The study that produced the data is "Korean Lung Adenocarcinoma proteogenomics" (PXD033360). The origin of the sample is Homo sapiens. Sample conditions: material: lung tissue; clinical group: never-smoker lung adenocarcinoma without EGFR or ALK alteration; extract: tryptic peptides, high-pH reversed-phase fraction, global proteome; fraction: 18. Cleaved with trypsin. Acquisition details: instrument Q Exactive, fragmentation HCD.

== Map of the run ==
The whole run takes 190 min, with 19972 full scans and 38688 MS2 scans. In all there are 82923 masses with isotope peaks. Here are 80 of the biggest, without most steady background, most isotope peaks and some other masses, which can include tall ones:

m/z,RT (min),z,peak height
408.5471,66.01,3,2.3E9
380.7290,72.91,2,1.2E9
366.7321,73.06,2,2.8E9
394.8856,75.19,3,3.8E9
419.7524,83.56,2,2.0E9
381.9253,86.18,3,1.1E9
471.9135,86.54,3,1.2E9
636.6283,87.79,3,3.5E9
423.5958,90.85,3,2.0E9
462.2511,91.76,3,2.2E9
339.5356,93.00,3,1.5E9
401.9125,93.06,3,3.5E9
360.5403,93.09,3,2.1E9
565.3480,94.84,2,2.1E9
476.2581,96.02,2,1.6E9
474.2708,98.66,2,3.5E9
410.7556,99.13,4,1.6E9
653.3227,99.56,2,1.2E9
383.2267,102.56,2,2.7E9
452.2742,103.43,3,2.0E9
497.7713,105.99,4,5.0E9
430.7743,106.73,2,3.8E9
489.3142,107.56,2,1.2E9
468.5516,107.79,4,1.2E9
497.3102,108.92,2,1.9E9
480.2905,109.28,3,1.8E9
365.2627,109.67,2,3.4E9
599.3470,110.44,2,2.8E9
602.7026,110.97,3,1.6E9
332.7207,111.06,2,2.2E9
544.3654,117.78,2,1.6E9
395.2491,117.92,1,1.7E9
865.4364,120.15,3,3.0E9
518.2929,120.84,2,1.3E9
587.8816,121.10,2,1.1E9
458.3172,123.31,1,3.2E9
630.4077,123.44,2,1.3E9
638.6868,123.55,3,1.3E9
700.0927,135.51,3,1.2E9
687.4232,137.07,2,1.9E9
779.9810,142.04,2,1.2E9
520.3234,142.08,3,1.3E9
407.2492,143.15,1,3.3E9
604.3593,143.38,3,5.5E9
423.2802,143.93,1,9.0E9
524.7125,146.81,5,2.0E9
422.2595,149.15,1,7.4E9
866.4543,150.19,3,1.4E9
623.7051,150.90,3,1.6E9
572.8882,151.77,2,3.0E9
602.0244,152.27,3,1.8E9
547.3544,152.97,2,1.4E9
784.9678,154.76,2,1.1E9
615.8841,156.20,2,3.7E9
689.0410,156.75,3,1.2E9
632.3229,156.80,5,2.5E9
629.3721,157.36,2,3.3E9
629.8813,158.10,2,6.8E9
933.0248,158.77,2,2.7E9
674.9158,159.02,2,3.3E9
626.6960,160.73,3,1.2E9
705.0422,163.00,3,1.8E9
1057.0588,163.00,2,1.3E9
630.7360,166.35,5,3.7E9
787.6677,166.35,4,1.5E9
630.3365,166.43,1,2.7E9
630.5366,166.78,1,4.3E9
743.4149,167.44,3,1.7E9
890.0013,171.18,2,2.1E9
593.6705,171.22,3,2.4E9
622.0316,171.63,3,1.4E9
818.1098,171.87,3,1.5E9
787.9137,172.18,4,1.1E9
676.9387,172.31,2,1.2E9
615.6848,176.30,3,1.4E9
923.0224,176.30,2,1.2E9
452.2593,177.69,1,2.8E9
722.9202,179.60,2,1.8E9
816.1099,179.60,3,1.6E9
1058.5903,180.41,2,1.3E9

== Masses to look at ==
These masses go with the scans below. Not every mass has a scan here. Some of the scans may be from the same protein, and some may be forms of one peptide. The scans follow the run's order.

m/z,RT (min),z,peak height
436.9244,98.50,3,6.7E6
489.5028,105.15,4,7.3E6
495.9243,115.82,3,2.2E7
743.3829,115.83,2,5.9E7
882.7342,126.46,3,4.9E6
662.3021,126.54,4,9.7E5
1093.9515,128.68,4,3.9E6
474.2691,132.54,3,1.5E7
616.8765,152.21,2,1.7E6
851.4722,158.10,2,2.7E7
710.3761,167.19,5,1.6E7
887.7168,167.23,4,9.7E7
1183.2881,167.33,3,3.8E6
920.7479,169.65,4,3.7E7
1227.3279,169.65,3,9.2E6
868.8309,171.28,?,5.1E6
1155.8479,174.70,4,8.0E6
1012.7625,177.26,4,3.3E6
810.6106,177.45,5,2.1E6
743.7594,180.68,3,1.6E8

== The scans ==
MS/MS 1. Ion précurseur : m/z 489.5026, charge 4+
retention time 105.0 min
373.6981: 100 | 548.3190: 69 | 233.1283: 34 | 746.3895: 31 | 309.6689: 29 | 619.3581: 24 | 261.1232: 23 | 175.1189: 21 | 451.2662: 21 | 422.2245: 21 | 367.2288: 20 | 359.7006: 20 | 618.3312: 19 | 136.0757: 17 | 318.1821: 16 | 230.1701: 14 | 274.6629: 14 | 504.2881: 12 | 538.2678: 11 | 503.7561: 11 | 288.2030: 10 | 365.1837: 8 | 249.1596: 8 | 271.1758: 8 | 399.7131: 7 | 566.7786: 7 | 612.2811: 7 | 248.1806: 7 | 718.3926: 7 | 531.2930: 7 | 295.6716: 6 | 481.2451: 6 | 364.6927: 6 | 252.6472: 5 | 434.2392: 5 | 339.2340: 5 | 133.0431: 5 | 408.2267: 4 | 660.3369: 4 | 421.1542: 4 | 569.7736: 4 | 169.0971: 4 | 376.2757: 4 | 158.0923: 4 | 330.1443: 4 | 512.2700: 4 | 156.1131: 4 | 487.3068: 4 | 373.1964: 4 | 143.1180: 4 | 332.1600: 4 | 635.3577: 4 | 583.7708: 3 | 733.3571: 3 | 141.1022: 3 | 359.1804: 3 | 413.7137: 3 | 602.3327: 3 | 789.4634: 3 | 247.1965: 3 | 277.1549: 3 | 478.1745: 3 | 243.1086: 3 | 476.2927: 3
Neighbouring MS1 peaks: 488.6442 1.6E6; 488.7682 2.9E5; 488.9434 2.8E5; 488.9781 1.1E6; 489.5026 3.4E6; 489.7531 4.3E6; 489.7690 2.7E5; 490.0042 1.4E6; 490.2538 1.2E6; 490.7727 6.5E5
What each peak is: {"133.04": "imm C(cam)", "136.08": "imm Y", "141.10": "int AP-CO", "158.09": "y1-NH3+", "169.10": "int AP", "175.12": "y1+", "230.17": "tag ion", "233.13": "int PY-CO", "243.11": "int NQ", "249.16": "int YI-CO", "252.65": "b2++", "261.12": "int PY", "271.18": "y2-NH3+", "274.66": "y4++", "277.15": "int YI", "288.20": "y2+", "309.67": "b3++", "332.16": "int APY", "339.23": "a1+", "364.69": "b4-H2O++", "365.18": "b4-NH3++", "367.23": "b1+", "373.70": "b4++", "413.71": "b5-NH3++", "421.15": "int PYC(cam)", "422.22": "b5++", "434.24": "y3-NH3+", "451.27": "y3+", "476.29": "a2+", "478.17": "int PYC(cam)G", "503.76": "b6++", "504.29": "b2+", "531.29": "y4-NH3+", "548.32": "y4+", "583.77": "b7++", "602.33": "y5-NH3+", "612.28": "b8++", "618.33": "b3+", "619.36": "y5+", "718.39": "a4+", "746.39": "b4+", "789.46": "y7+"}
Best candidate: (tmt)-HHNQPYC(cam)GIAPYIR (very strong)
Protein: U1 small nuclear ribonucleoprotein 70 kDa (SNRNP70, P08621)

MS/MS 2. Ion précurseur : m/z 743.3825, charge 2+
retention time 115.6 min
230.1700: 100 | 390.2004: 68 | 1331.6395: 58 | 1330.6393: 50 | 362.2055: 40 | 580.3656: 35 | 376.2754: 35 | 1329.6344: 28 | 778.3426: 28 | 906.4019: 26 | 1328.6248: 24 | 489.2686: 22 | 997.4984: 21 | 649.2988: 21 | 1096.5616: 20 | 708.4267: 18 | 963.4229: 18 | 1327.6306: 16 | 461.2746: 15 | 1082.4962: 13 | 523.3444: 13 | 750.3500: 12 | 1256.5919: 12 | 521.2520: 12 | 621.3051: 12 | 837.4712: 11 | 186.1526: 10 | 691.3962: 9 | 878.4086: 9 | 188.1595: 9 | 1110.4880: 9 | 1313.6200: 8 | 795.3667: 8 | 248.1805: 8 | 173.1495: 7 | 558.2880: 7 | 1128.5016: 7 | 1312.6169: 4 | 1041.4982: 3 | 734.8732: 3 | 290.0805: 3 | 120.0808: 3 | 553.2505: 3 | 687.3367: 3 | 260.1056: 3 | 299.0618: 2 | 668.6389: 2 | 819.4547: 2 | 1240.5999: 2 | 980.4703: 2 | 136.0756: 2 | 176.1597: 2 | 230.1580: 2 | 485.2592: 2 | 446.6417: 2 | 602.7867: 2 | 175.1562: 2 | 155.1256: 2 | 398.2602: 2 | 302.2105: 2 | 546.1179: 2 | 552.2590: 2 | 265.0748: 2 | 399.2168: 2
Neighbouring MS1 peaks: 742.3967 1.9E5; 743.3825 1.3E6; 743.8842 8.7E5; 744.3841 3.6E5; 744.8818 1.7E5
What each peak is: {"120.08": "imm F", "230.17": "tag ion", "260.11": "int VC(cam)", "290.08": "int C(cam)E", "362.21": "a1+", "376.28": "y1+", "390.20": "b1+", "461.27": "a2+", "489.27": "b2+", "523.34": "y2+", "580.37": "y3+", "621.31": "a3+", "649.30": "b3+", "691.40": "y4-NH3+", "708.43": "y4+", "734.87": "parent-NH3++", "750.35": "a4+", "778.34": "b4+", "819.45": "y5-H2O+", "837.47": "y5+", "878.41": "a5+", "906.40": "b5+", "963.42": "b6+", "980.47": "y6-NH3+", "997.50": "y6+", "1082.50": "a7+", "1096.56": "y7+", "1110.49": "b7+"}
Best candidate: (tmt)-C(cam)VC(cam)EQGFK(tmt) (very strong)
Protein: Tenascin (TNC, P24821)

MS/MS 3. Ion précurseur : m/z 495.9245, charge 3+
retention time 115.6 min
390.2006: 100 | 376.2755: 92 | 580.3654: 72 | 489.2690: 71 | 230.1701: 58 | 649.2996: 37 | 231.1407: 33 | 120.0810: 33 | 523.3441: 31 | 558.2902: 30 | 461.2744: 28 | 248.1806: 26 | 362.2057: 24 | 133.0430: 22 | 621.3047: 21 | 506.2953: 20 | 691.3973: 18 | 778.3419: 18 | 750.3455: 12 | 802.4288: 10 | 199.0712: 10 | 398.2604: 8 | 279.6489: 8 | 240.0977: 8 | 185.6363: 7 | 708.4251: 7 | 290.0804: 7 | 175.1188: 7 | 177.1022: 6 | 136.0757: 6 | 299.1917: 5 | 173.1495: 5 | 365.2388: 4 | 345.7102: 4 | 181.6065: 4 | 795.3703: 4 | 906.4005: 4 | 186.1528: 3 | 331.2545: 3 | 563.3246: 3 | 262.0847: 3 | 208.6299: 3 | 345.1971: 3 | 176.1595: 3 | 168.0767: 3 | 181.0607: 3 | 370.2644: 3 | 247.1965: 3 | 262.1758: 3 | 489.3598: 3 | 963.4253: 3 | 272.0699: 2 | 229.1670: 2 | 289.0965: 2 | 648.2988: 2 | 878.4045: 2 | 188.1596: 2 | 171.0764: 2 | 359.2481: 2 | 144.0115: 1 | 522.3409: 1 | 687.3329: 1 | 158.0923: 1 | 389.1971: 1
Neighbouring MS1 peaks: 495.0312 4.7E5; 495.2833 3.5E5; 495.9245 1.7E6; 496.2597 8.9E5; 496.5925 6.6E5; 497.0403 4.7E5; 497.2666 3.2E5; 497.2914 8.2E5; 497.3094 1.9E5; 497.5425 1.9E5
Same neutral mass as scan 2, at another charge and at about the same time. Recurring here: that scan's b3+, b4+, b5+, b6+, y1+, y2+, y3+ and y4+.
What each peak is: {"120.08": "imm F", "133.04": "imm C(cam)", "230.17": "tag ion", "262.08": "int C(cam)E-CO", "262.18": "y2++", "272.07": "int C(cam)E-H2O", "290.08": "int C(cam)E", "359.25": "y1-NH3+", "362.21": "a1+", "376.28": "y1+", "390.20": "b1+", "461.27": "a2+", "489.27": "b2+", "523.34": "y2+", "580.37": "y3+", "621.30": "a3+", "649.30": "b3+", "691.40": "y4-NH3+", "708.43": "y4+", "750.35": "a4+", "778.34": "b4+", "878.40": "a5+", "906.40": "b5+", "963.43": "b6+"}
Best candidate: (tmt)-C(cam)VC(cam)EQGFK(tmt) (very strong)
Protein: Tenascin (TNC, P24821)

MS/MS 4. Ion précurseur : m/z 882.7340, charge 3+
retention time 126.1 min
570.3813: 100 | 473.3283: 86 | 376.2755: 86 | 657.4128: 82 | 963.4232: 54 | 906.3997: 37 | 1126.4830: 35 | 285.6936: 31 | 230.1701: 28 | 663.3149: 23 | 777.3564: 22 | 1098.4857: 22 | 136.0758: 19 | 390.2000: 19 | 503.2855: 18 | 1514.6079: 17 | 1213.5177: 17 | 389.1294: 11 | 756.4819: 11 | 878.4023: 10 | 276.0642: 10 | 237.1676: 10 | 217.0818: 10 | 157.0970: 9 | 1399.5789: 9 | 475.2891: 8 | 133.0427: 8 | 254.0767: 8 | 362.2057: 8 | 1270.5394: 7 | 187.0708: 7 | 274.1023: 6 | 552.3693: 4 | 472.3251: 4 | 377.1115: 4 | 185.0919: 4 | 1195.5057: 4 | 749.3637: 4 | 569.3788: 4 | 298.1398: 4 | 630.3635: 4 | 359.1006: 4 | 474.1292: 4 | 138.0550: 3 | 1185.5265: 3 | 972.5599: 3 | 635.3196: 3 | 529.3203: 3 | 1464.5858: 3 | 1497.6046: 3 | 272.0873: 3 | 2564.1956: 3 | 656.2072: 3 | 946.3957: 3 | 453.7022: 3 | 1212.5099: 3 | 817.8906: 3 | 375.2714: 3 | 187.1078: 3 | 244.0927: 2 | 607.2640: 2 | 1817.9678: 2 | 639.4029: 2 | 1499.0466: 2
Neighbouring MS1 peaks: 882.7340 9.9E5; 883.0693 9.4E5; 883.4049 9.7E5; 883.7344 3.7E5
What each peak is: {"133.04": "imm C(cam)", "136.08": "imm Y", "157.10": "int SP-CO", "185.09": "int SP", "187.07": "int EG", "187.11": "int VS", "217.08": "int SE", "230.17": "tag ion", "237.17": "y2++", "244.09": "int NE", "274.10": "int SGE", "276.06": "int DC(cam)", "285.69": "y3++", "359.10": "int C(cam)SE-H2O", "362.21": "a1+", "376.28": "y1+", "377.11": "int C(cam)SE", "389.13": "int SGED", "390.20": "b1+", "473.33": "y2+", "475.29": "a2+", "503.29": "b2+", "552.37": "y3-H2O+", "570.38": "y3+", "635.32": "a3+", "639.40": "y4-H2O+", "657.41": "y4+", "663.31": "b3+", "749.36": "a4+", "756.48": "y5+", "777.36": "b4+", "878.40": "a5+", "906.40": "b5+", "946.40": "b6-NH3+", "963.42": "b6+", "972.56": "y7+", "1098.49": "a7+", "1126.48": "b7+", "1185.53": "a8+", "1195.51": "b8-H2O+", "1213.52": "b8+", "1270.54": "b9+", "1399.58": "b10+", "1514.61": "b11+"}
Best candidate: (tmt)-C(cam)IC(cam)NEGYSGEDC(cam)SEVSPPK(tmt) (very strong)
Protein: Tenascin (TNC, P24821)

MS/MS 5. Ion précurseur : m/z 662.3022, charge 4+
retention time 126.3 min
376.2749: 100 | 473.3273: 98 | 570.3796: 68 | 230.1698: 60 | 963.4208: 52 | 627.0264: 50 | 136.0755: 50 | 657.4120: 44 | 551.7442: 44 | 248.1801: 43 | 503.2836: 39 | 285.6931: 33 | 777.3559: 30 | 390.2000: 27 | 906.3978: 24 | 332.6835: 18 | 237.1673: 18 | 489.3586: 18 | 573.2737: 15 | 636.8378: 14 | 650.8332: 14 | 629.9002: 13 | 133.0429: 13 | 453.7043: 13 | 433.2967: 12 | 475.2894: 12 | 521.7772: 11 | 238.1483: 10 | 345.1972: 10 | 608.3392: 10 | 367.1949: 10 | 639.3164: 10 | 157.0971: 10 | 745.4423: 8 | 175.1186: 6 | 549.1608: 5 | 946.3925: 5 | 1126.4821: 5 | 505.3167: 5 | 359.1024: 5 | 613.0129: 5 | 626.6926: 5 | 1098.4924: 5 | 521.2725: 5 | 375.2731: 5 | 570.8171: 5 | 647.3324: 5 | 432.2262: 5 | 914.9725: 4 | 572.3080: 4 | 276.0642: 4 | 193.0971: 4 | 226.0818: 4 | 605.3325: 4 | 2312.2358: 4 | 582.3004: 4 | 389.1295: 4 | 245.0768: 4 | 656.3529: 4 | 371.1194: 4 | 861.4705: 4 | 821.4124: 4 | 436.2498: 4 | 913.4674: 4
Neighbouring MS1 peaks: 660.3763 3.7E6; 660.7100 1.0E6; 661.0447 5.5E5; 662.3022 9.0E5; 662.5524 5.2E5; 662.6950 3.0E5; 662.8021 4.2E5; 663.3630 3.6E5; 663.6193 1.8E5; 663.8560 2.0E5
Same neutral mass as scan 4, at another charge and at about the same time. Shared peaks include scan 4's b6+, b7+, y1+, y2+, y2++, y3+, y3++ and y4+.
What each peak is: {"133.04": "imm C(cam)", "136.08": "imm Y", "230.17": "tag ion", "237.17": "y2++", "245.08": "int ED", "276.06": "int DC(cam)", "285.69": "y3++", "376.27": "y1+", "389.13": "int SGED", "390.20": "b1+", "473.33": "y2+", "475.29": "a2+", "503.28": "b2+", "570.38": "y3+", "657.41": "y4+", "777.36": "b4+", "906.40": "b5+", "946.39": "b6-NH3+", "963.42": "b6+", "1098.49": "a7+", "1126.48": "b7+"}
Best candidate: (tmt)-C(cam)IC(cam)NEGYSGEDC(cam)SEVSPPK(tmt) (very strong)
Protein: Tenascin (TNC, P24821)

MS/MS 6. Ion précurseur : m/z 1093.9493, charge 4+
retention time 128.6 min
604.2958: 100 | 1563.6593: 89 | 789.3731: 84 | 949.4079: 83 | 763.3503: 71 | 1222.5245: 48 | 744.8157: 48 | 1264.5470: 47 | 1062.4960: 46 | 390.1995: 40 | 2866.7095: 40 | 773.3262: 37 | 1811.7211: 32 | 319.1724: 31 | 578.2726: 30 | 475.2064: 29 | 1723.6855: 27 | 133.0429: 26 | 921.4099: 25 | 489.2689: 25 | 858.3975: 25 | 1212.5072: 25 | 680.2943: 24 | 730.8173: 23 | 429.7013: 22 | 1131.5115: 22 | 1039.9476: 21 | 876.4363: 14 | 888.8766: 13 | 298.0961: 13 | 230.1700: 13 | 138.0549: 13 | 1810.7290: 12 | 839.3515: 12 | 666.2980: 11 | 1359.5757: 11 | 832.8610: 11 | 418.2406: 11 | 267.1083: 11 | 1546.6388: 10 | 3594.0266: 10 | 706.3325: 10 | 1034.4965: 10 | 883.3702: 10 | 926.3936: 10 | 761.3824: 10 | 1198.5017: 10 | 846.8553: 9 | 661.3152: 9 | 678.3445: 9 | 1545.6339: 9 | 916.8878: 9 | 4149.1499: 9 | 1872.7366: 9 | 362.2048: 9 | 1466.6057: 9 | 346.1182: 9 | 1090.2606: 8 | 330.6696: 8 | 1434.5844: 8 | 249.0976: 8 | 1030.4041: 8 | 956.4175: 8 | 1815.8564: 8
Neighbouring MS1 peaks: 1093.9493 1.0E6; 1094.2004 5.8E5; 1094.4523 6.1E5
What each peak is: {"133.04": "imm C(cam)", "230.17": "tag ion", "249.10": "int HE-H2O", "267.11": "int HE", "298.10": "int C(cam)H", "319.17": "y3+", "346.12": "int GQC(cam)", "362.20": "a1+", "390.20": "b1+", "418.24": "y4+", "489.27": "b2+", "578.27": "y5+", "604.30": "b3+", "661.32": "b4+", "680.29": "b9++", "706.33": "y6+", "744.82": "b10++", "761.38": "a5+", "763.35": "y7+", "773.33": "b11++", "789.37": "b5+", "846.86": "b12++", "876.44": "y8+", "883.37": "b21+++", "888.88": "b13-NH3++", "916.89": "b14-H2O++", "921.41": "a6+", "949.41": "b6+", "1034.50": "a7+", "1039.95": "b16++", "1062.50": "b7+", "1212.51": "b19++", "1222.52": "b8+", "1264.55": "y11+", "1359.58": "b9+", "1466.61": "y13+", "1545.63": "b11+", "1546.64": "y14-NH3+", "1563.66": "y14+", "1723.69": "y15+", "1810.73": "y16+", "1811.72": "y16+ iso1"}
Best candidate: (tmt)-C(cam)VDGQC(cam)IC(cam)HEGFTGLDC(cam)GQHSC(cam)PSDC(cam)NNLGQC(cam)VSGR via the M+2 peak (very strong)
Protein: Tenascin (TNC, P24821)

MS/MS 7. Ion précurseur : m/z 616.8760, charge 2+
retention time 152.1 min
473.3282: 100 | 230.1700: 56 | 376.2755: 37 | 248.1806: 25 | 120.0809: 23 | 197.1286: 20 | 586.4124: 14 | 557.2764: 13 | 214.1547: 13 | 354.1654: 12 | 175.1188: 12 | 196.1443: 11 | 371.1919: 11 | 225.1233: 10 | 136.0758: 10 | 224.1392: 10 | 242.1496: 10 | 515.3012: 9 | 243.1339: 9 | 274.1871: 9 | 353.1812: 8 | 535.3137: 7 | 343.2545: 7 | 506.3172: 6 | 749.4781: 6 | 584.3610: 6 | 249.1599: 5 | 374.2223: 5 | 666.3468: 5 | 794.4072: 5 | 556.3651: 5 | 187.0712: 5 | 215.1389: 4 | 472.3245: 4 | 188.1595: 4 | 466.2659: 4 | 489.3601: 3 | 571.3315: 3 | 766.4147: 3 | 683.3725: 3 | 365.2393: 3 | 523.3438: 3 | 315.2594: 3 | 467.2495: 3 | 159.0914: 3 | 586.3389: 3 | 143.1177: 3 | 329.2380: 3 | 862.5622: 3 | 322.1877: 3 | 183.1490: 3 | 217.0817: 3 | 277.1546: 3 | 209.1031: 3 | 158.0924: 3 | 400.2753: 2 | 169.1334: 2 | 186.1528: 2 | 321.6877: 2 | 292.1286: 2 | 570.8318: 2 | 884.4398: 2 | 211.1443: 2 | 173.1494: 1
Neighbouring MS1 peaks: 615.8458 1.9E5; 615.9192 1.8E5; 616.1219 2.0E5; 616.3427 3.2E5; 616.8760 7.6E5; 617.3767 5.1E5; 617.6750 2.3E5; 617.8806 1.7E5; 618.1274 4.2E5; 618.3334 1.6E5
What each peak is: {"136.08": "imm Y", "183.15": "int LP-CO", "211.14": "int LP", "214.15": "a2+", "215.14": "int LE-CO", "224.14": "b2-H2O+", "225.12": "b2-NH3+", "230.17": "tag ion", "242.15": "b2+", "243.13": "int LE", "249.16": "int LY-CO", "277.15": "int LY", "353.18": "b3-H2O+", "354.17": "b3-NH3+", "371.19": "b3+", "376.28": "y1+", "466.27": "b4-H2O+", "467.25": "b4-NH3+", "473.33": "y2+", "586.41": "y3+", "749.48": "y4+", "862.56": "y5+"}
Best candidate: QLELYLPK(tmt) (very strong)
Protein: Plasma serine protease inhibitor (SERPINA5, P05154)

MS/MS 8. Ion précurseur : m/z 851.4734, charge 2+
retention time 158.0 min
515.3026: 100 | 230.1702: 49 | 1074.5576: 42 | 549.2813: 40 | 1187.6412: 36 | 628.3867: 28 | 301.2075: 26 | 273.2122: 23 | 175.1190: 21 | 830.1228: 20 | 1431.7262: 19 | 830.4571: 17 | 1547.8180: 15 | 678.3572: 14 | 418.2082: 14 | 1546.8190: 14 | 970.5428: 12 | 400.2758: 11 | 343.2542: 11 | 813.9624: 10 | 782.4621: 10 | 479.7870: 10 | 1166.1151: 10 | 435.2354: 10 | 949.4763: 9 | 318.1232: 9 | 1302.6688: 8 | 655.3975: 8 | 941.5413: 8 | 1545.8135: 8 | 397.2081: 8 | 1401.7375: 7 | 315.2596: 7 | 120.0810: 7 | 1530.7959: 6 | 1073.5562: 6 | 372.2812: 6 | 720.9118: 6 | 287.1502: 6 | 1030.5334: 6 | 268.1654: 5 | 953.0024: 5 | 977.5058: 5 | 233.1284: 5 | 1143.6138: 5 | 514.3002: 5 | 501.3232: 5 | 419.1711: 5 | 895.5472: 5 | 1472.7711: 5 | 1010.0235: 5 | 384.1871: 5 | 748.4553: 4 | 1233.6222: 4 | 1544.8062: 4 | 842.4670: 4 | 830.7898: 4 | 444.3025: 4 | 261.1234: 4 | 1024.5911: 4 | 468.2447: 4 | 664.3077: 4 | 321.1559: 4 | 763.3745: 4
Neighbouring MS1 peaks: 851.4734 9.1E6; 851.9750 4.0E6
What each peak is: {"175.12": "y1+", "230.17": "tag ion", "233.13": "int PY-CO", "261.12": "int PY", "268.17": "int IPG", "273.21": "a1+", "301.21": "b1+", "321.16": "y2-NH3+", "372.28": "a2+", "397.21": "int PGLE", "400.28": "b2+", "418.21": "y3-NH3+", "435.24": "y3+", "468.24": "int PGLEA", "515.30": "b3+", "628.39": "b4+", "678.36": "y6+", "782.46": "b6+", "842.47": "parent-H2O++", "895.55": "b7+", "977.51": "y9+", "1024.59": "b8+", "1074.56": "y10+", "1187.64": "y11+", "1302.67": "y12+", "1401.74": "y13+"}
Best candidate: (tmt)-AVDIPGLEAATPYR (very strong)
Protein: Tenascin (TNC, P24821)
Probable second peptide in the scan: (tmt)-LTGM(ox)AFRVPTANVSVVDLTC(cam)R (3+, m/z 851.45): b2+ 444.30, b3+ 501.32, y4+ 549.28, y5+ 664.31, y6+ 763.37, y8+ 949.48, y11+ 1233.62, y13+ 1431.73, y14+ 1530.80

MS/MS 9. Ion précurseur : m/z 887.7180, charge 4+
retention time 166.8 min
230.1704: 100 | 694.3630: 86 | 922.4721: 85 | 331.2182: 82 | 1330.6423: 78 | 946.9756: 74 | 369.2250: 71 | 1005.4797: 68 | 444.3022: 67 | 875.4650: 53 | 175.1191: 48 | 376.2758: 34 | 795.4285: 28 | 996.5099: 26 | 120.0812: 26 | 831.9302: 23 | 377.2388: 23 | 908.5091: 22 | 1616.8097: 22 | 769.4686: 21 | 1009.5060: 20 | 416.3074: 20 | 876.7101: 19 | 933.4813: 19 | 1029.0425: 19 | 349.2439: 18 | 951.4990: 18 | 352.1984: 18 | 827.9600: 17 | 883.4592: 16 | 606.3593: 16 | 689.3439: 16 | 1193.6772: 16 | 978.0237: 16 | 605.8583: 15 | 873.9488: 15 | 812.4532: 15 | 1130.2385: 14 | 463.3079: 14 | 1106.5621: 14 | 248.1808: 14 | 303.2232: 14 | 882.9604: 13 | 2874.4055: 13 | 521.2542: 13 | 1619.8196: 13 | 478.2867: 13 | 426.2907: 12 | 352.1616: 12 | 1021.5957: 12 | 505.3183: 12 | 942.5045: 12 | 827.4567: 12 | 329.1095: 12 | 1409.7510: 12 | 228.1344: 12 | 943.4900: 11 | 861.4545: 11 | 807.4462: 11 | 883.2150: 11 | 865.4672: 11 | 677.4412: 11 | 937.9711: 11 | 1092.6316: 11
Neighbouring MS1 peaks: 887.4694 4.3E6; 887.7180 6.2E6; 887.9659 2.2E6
What each peak is: {"120.08": "imm F", "175.12": "y1+", "228.13": "int VQ", "230.17": "tag ion", "349.24": "a1+", "352.20": "y3-NH3+", "369.23": "y3+", "377.24": "b1+", "478.29": "b2+", "605.86": "y10++", "606.36": "y10++ iso1", "689.34": "b10++", "694.36": "b4+", "795.43": "y6-NH3+", "807.45": "b5+", "812.45": "y6+", "827.46": "y14++", "827.96": "y14++ iso1", "831.93": "b13++", "873.95": "b14-NH3++", "875.47": "y23+++", "882.96": "parent-NH3++++", "883.22": "parent-NH3++++ iso1", "883.46": "y15-NH3++", "908.51": "y7-NH3+", "922.47": "b6+", "937.97": "b15-H2O++", "942.50": "y16++", "946.98": "b15++", "951.50": "y25+++", "978.02": "y17++", "996.51": "b16++", "1009.51": "b7+", "1021.60": "y8-NH3+", "1092.63": "y9-NH3+", "1106.56": "b8+", "1193.68": "y10-NH3+", "1409.75": "y12-NH3+"}
Best candidate: (tmt)-FTTDLDSPRDLTATEVQSETALLTWRPPR via the M+2 peak (very strong)
Protein: Tenascin (TNC, P24821)

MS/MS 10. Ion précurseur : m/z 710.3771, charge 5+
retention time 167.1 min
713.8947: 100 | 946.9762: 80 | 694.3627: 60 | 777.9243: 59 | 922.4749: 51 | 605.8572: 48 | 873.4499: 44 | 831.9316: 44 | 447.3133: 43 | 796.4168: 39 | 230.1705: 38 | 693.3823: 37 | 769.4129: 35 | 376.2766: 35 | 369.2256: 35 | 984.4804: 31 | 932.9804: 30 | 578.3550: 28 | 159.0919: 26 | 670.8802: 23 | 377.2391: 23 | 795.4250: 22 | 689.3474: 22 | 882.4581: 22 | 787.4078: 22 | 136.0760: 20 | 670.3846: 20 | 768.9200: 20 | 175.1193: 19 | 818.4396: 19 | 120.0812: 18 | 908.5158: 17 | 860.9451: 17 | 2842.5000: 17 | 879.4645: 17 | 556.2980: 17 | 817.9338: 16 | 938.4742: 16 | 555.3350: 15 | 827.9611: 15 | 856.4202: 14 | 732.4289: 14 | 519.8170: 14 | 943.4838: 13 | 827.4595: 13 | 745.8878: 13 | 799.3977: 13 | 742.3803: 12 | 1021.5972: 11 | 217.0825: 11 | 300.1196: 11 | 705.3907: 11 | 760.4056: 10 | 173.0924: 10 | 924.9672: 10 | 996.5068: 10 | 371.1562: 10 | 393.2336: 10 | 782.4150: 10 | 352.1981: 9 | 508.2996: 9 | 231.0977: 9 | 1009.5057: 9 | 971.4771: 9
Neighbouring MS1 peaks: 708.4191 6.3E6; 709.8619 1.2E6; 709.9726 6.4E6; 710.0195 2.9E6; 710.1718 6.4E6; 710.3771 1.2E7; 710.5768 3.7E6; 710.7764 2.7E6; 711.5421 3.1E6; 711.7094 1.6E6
What each peak is: {"120.08": "imm F", "159.09": "imm W", "173.09": "int TA", "175.12": "y1+", "217.08": "int TD", "230.17": "tag ion", "231.10": "int TE", "300.12": "int DSP", "352.20": "y3-NH3+", "369.23": "y3+", "377.24": "b1+", "508.30": "y4-NH3+", "519.82": "y8++", "555.34": "y9++", "605.86": "y10++", "670.38": "y11++", "670.88": "y11++ iso1", "689.35": "b10++", "694.36": "b4+", "713.89": "y12++", "745.89": "b11++", "768.92": "y13-H2O++", "769.41": "y13-NH3++", "777.92": "y13++", "787.41": "b12-H2O++", "795.43": "y6-NH3+", "796.42": "b12++", "827.46": "y14++", "827.96": "y14++ iso1", "831.93": "b13++", "873.45": "b14-H2O++", "882.46": "b14++", "908.52": "y7-NH3+", "922.47": "b6+", "946.98": "b15++", "996.51": "b16++", "1009.51": "b7+", "1021.60": "y8-NH3+"}
Best candidate: (tmt)-FTTDLDSPRDLTATEVQSETALLTWRPPR via the M+2 peak (very strong)
Protein: Tenascin (TNC, P24821)

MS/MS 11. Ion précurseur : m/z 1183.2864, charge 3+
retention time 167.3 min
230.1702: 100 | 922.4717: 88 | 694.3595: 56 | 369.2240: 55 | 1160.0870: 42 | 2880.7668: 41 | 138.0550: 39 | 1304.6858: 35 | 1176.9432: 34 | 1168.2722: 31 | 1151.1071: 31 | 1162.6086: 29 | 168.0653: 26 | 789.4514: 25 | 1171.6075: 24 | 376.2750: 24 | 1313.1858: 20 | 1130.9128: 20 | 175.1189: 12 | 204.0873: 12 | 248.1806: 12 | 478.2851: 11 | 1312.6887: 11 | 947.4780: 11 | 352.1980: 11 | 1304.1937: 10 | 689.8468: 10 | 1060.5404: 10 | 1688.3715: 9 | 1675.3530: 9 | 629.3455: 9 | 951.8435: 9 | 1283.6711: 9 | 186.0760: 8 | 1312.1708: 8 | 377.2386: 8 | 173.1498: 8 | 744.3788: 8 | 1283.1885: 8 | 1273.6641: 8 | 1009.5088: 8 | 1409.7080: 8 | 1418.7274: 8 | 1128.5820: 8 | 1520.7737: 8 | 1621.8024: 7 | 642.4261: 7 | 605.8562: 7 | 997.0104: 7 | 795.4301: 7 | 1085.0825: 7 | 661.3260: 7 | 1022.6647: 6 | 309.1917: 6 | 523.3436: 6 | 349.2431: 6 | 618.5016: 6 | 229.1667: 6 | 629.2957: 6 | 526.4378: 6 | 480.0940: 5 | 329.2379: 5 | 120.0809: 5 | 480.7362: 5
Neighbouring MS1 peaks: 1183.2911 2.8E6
What each peak is: {"120.08": "imm F", "175.12": "y1+", "230.17": "tag ion", "349.24": "a1+", "352.20": "y3-NH3+", "369.22": "y3+", "377.24": "b1+", "478.29": "b2+", "605.86": "y10++", "694.36": "b4+", "795.43": "y6-NH3+", "922.47": "b6+", "1009.51": "b7+", "1060.54": "b17++", "1085.08": "y19++", "1176.94": "parent-NH3+++", "1312.69": "y23++", "1313.19": "y23++ iso1", "1409.71": "b24-NH3++"}
Best candidate: (tmt)-FTTDLDSPRDLTATEVQSETALLTWRPPR via the M+2 peak (strong)
Protein: Tenascin (TNC, P24821)

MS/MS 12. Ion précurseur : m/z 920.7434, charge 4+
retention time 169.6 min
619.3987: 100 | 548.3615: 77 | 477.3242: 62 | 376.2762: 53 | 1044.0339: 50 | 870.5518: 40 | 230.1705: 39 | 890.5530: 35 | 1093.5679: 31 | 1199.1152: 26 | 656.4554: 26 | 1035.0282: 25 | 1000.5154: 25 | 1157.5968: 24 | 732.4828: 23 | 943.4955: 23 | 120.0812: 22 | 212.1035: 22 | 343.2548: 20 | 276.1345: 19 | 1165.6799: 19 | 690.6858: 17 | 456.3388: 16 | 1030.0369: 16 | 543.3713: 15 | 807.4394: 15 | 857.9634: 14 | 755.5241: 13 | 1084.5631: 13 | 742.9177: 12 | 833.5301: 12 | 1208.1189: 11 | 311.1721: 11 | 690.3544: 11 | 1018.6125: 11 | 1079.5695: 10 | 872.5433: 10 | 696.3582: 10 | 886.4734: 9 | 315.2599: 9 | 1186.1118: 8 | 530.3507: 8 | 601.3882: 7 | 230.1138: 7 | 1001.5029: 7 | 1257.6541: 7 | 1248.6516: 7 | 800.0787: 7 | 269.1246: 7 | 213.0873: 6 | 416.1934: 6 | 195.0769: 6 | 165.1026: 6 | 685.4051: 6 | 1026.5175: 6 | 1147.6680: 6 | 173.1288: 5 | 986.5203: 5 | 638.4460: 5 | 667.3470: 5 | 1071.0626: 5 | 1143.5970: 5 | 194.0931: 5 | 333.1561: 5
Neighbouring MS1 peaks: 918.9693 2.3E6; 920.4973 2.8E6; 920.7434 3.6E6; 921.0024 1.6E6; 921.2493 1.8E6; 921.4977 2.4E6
What each peak is: {"120.08": "imm F", "212.10": "int QT-H2O", "230.11": "int QT", "230.17": "tag ion", "276.13": "int FQ", "315.26": "a1+", "333.16": "int FQG", "343.25": "b1+", "376.28": "y1+", "456.34": "b2+", "477.32": "y2+", "530.35": "y3-H2O+", "543.37": "b3+", "548.36": "y3+", "601.39": "y4-H2O+", "619.40": "y4+", "638.45": "b4-H2O+", "656.46": "b4+", "685.41": "b11++", "732.48": "y5+", "742.92": "b12++", "755.52": "b5+", "807.44": "b13++", "833.53": "y6+", "857.96": "b14++", "870.55": "b6+", "872.54": "y7-H2O+", "886.47": "b15++", "890.55": "y7+", "943.50": "b16++", "1000.52": "b17++", "1018.61": "y8+", "1035.03": "b18-H2O++", "1044.03": "b18++", "1084.56": "b19-H2O++", "1093.57": "b19++", "1147.67": "y9-H2O+", "1157.60": "b20++", "1165.68": "y9+", "1199.12": "b21-H2O++", "1208.12": "b21++", "1248.65": "b22-H2O++", "1257.65": "b22++"}
Best candidate: (tmt)-LLSLVDSAGQRDETGNNSVQTVFQGTLAATK(tmt) via the M+1 peak (strong)
Protein: E3 ubiquitin-protein ligase RNF213 (RNF213, Q63HN8)

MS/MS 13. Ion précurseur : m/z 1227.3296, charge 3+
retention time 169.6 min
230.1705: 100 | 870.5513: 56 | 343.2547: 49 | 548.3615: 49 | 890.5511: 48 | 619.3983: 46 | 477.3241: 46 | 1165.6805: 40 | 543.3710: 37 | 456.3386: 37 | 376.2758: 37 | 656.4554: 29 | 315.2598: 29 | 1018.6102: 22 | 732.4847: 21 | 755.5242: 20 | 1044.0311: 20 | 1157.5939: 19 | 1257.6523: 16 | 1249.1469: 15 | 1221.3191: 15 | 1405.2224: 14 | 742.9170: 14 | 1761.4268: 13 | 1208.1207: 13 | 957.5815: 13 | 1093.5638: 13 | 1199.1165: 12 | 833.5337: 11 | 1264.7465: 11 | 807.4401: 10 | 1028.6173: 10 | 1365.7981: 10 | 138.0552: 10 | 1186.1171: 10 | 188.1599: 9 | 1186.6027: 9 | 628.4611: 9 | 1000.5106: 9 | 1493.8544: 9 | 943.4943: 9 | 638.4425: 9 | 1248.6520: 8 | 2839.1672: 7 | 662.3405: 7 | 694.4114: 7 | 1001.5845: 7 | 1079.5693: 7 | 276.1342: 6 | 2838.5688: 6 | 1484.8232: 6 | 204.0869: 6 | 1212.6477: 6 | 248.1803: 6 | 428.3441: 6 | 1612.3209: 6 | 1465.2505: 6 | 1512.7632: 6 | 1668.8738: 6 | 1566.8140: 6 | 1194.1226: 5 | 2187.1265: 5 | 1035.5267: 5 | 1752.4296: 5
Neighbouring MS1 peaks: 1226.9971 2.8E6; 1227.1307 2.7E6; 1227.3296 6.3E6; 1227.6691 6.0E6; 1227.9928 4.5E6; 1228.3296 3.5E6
What each peak is: {"230.17": "tag ion", "276.13": "int FQ", "315.26": "a1+", "343.25": "b1+", "376.28": "y1+", "428.34": "a2+", "456.34": "b2+", "477.32": "y2+", "543.37": "b3+", "548.36": "y3+", "619.40": "y4+", "628.46": "a4+", "638.44": "b4-H2O+", "656.46": "b4+", "732.48": "y5+", "742.92": "b12++", "755.52": "b5+", "807.44": "b13++", "833.53": "y6+", "870.55": "b6+", "890.55": "y7+", "943.49": "b16++", "957.58": "b7+", "1000.51": "b17++", "1001.58": "y8-NH3+", "1018.61": "y8+", "1028.62": "b8+", "1035.53": "b18-NH3++", "1044.03": "b18++", "1093.56": "b19++", "1157.59": "b20++", "1165.68": "y9+", "1199.12": "b21-H2O++", "1208.12": "b21++", "1221.32": "parent-NH3+++", "1248.65": "b22-H2O++", "1249.15": "b22-NH3++", "1257.65": "b22++", "1264.75": "y10+", "1365.80": "y11+", "1405.22": "y25++", "1465.25": "b26-H2O++", "1484.82": "b12+", "1493.85": "y12+", "1612.32": "y29++", "1668.87": "y30++"}
Best candidate: (tmt)-LLSLVDSAGQRDETGNNSVQTVFQGTLAATK(tmt) via the M+1 peak (very strong)
Protein: E3 ubiquitin-protein ligase RNF213 (RNF213, Q63HN8)

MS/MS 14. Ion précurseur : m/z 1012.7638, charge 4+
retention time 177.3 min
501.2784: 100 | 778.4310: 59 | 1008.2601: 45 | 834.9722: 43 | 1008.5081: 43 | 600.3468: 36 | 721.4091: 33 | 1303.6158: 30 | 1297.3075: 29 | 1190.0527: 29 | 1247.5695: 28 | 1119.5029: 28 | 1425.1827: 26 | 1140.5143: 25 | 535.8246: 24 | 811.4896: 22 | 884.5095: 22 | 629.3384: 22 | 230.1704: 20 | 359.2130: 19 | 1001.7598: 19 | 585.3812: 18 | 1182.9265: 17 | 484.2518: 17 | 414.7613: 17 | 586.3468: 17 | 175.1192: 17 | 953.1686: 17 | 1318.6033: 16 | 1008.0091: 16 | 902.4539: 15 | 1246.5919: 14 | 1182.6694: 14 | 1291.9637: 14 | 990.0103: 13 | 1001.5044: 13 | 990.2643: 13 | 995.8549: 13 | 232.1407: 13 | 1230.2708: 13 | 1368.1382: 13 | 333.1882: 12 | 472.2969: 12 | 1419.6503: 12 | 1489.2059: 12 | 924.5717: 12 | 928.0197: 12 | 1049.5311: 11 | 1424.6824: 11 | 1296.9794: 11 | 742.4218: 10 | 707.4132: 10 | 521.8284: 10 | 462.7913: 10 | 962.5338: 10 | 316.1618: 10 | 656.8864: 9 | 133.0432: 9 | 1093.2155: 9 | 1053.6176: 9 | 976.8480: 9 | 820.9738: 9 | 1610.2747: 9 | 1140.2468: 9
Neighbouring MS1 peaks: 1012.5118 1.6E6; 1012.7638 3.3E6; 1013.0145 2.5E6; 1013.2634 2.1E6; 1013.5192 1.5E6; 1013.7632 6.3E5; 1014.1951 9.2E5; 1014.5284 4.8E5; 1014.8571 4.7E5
What each peak is: {"133.04": "imm C(cam)", "175.12": "y1+", "230.17": "tag ion", "232.14": "y2+", "316.16": "y3-NH3+", "333.19": "y3+", "359.21": "b1+", "414.76": "b5++", "462.79": "b6-NH3++", "472.30": "b2+", "484.25": "y5-NH3+", "501.28": "y5+", "535.82": "b7++", "585.38": "b3+", "600.35": "b8++", "629.34": "y6+", "656.89": "b9++", "721.41": "b10++", "742.42": "y7+", "778.43": "b11++", "811.49": "b5-NH3+", "834.97": "b12++", "884.51": "b13++", "902.45": "y8+", "924.57": "b6-NH3+", "928.02": "b14++", "953.17": "b23+++", "962.53": "b15-H2O++", "976.85": "b24+++", "995.85": "b25+++", "1008.01": "parent-H2O++++", "1008.26": "parent-NH3++++", "1008.51": "parent-NH3++++ iso1", "1053.62": "b7-NH3+", "1119.50": "y10+", "1140.25": "b28+++", "1140.51": "y21++", "1182.93": "b29+++", "1190.05": "y22++", "1230.27": "y33+++", "1246.59": "y23++", "1247.57": "y12+", "1303.62": "y24++", "1318.60": "y13+", "1368.14": "y25++", "1419.65": "y14+", "1424.68": "y26++", "1425.18": "y26++ iso1", "1489.21": "y27++", "1610.27": "y29++"}
Best candidate: (tmt)-ELLSRLEELENLVSSLREQC(cam)TAGAGC(cam)C(cam)LQPATGR via the M+1 peak (very strong)
Protein: Tenascin (TNC, P24821)

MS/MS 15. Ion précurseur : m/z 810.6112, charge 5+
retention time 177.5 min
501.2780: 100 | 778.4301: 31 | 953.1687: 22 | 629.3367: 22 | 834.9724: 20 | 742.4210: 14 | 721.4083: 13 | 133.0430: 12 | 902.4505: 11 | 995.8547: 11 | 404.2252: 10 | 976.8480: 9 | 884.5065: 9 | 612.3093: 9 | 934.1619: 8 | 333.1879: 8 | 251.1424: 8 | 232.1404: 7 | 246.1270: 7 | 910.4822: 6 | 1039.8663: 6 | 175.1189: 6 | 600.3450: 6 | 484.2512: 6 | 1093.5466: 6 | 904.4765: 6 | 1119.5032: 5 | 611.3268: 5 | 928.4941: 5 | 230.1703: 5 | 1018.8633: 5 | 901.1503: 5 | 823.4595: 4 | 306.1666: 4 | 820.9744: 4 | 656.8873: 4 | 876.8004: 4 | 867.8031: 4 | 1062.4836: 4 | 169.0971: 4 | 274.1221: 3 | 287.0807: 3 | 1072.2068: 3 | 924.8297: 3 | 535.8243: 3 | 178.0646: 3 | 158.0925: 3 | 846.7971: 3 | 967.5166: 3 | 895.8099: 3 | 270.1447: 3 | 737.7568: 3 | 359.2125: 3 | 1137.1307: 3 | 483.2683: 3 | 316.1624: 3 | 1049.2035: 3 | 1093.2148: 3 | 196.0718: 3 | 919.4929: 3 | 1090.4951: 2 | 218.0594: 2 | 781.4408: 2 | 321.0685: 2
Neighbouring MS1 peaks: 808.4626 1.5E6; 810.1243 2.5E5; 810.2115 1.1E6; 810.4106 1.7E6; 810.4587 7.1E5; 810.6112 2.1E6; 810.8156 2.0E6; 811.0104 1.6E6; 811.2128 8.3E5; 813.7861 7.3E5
What each peak is: {"133.04": "imm C(cam)", "158.09": "y1-NH3+", "169.10": "int PA", "175.12": "y1+", "218.06": "int GC(cam)", "230.17": "tag ion", "232.14": "y2+", "246.13": "int C(cam)L-CO", "251.14": "y5++", "270.14": "int PAT", "274.12": "int C(cam)L", "306.17": "y6-H2O++", "316.16": "y3-NH3+", "321.07": "int C(cam)C(cam)", "333.19": "y3+", "359.21": "b1+", "404.23": "y4+", "483.27": "y5-H2O+", "484.25": "y5-NH3+", "501.28": "y5+", "535.82": "b7++", "600.35": "b8++", "611.33": "y6-H2O+", "612.31": "y6-NH3+", "629.34": "y6+", "656.89": "b9++", "721.41": "b10++", "737.76": "b17+++", "742.42": "y7+", "778.43": "b11++", "823.46": "b19+++", "834.97": "b12++", "876.80": "b20+++", "884.51": "b13++", "902.45": "y8+", "910.48": "b21+++", "934.16": "b22+++", "953.17": "b23+++", "976.85": "b24+++", "995.85": "b25+++", "1049.20": "b26+++", "1062.48": "y9+", "1119.50": "y10+"}
Best candidate: (tmt)-ELLSRLEELENLVSSLREQC(cam)TAGAGC(cam)C(cam)LQPATGR via the M+2 peak (very strong)
Protein: Tenascin (TNC, P24821)

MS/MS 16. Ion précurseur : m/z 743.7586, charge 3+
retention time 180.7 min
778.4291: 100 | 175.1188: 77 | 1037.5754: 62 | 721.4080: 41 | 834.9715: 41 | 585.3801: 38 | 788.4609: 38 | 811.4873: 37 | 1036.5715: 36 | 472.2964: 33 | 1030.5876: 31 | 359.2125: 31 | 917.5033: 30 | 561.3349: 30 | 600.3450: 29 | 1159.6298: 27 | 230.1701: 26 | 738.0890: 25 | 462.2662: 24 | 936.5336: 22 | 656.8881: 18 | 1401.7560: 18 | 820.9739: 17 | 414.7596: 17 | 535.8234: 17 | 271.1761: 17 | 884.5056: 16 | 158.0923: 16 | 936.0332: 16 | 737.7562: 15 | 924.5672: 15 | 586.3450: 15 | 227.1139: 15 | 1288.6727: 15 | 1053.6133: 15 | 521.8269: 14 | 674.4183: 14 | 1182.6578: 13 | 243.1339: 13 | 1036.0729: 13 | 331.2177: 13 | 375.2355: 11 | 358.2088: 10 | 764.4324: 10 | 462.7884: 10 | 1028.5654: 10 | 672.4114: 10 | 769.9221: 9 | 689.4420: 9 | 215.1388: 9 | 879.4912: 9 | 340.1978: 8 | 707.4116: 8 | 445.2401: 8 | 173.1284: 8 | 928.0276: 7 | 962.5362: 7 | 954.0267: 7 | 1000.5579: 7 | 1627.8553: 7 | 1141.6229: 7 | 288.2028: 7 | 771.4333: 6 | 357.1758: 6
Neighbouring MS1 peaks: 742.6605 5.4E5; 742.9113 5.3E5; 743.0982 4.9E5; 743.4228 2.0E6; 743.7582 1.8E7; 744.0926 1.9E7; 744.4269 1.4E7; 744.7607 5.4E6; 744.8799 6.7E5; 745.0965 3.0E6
What each peak is: {"158.09": "y1-NH3+", "175.12": "y1+", "215.14": "int LE-CO", "230.17": "tag ion", "243.13": "int LE", "271.18": "y2-NH3+", "288.20": "y2+", "331.22": "a1+", "357.18": "int LEN", "358.21": "y3-NH3+", "359.21": "b1+", "375.24": "y3+", "414.76": "b5++", "445.24": "y4-NH3+", "462.27": "y4+", "462.79": "b6-NH3++", "472.30": "b2+", "535.82": "b7++", "561.33": "y5+", "585.38": "b3+", "600.35": "b8++", "656.89": "b9++", "672.41": "b4+", "674.42": "y6+", "721.41": "b10++", "737.76": "parent-H2O+++", "738.09": "parent-NH3+++", "769.92": "b11-NH3++", "771.43": "y7-NH3+", "778.43": "b11++", "788.46": "y7+", "811.49": "b5-NH3+", "834.97": "b12++", "879.49": "y15++", "884.51": "b13++", "917.50": "y8+", "924.57": "b6-NH3+", "928.03": "b14++", "936.03": "y16++", "936.53": "y16++ iso1", "962.54": "b15-H2O++", "1030.59": "y9+", "1053.61": "b7-NH3+", "1141.62": "y10-H2O+", "1159.63": "y10+", "1182.66": "b8-NH3+", "1288.67": "y11+", "1401.76": "y12+", "1627.86": "y14-NH3+"}
Best candidate: (tmt)-ELLSRLEELENLVSSLR (very strong)
Protein: Tenascin (TNC, P24821)

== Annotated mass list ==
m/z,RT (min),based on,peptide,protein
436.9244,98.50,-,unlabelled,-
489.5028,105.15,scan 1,(tmt)-HHNQPYC(cam)GIAPYIR,SNRNP70
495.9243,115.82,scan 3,(tmt)-C(cam)VC(cam)EQGFK(tmt),TNC
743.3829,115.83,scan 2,(tmt)-C(cam)VC(cam)EQGFK(tmt),TNC
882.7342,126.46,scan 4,(tmt)-C(cam)IC(cam)NEGYSGEDC(cam)SEVSPPK(tmt),TNC
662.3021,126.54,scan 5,(tmt)-C(cam)IC(cam)NEGYSGEDC(cam)SEVSPPK(tmt),TNC
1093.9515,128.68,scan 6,(tmt)-C(cam)VDGQC(cam)IC(cam)HEGFTGLDC(cam)GQHSC(cam)PSDC(cam)NNLGQC(cam)VSGR via the M+2 peak,TNC
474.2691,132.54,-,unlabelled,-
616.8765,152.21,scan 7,QLELYLPK(tmt),SERPINA5
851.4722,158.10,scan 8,(tmt)-AVDIPGLEAATPYR,TNC
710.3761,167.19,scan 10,(tmt)-FTTDLDSPRDLTATEVQSETALLTWRPPR via the M+2 peak,TNC
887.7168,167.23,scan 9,(tmt)-FTTDLDSPRDLTATEVQSETALLTWRPPR via the M+2 peak,TNC
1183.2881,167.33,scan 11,(tmt)-FTTDLDSPRDLTATEVQSETALLTWRPPR via the M+2 peak,TNC
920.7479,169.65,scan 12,(tmt)-LLSLVDSAGQRDETGNNSVQTVFQGTLAATK(tmt) via the M+1 peak,RNF213
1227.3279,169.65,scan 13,(tmt)-LLSLVDSAGQRDETGNNSVQTVFQGTLAATK(tmt) via the M+1 peak,RNF213
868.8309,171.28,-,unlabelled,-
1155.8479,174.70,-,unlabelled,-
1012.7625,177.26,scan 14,(tmt)-ELLSRLEELENLVSSLREQC(cam)TAGAGC(cam)C(cam)LQPATGR via the M+1 peak,TNC
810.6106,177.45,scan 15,(tmt)-ELLSRLEELENLVSSLREQC(cam)TAGAGC(cam)C(cam)LQPATGR via the M+2 peak,TNC
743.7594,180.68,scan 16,(tmt)-ELLSRLEELENLVSSLR,TNC

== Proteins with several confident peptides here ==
- Scans 2, 3, 4, 5, 6, 8, 9, 10, 11, 14, 15 and 16: 7 peptides of Tenascin (TNC, P24821). These scans cover residues 121-154, 454-461, 573-627, 1401-1414 and 1883-1911 of its 2201 residues.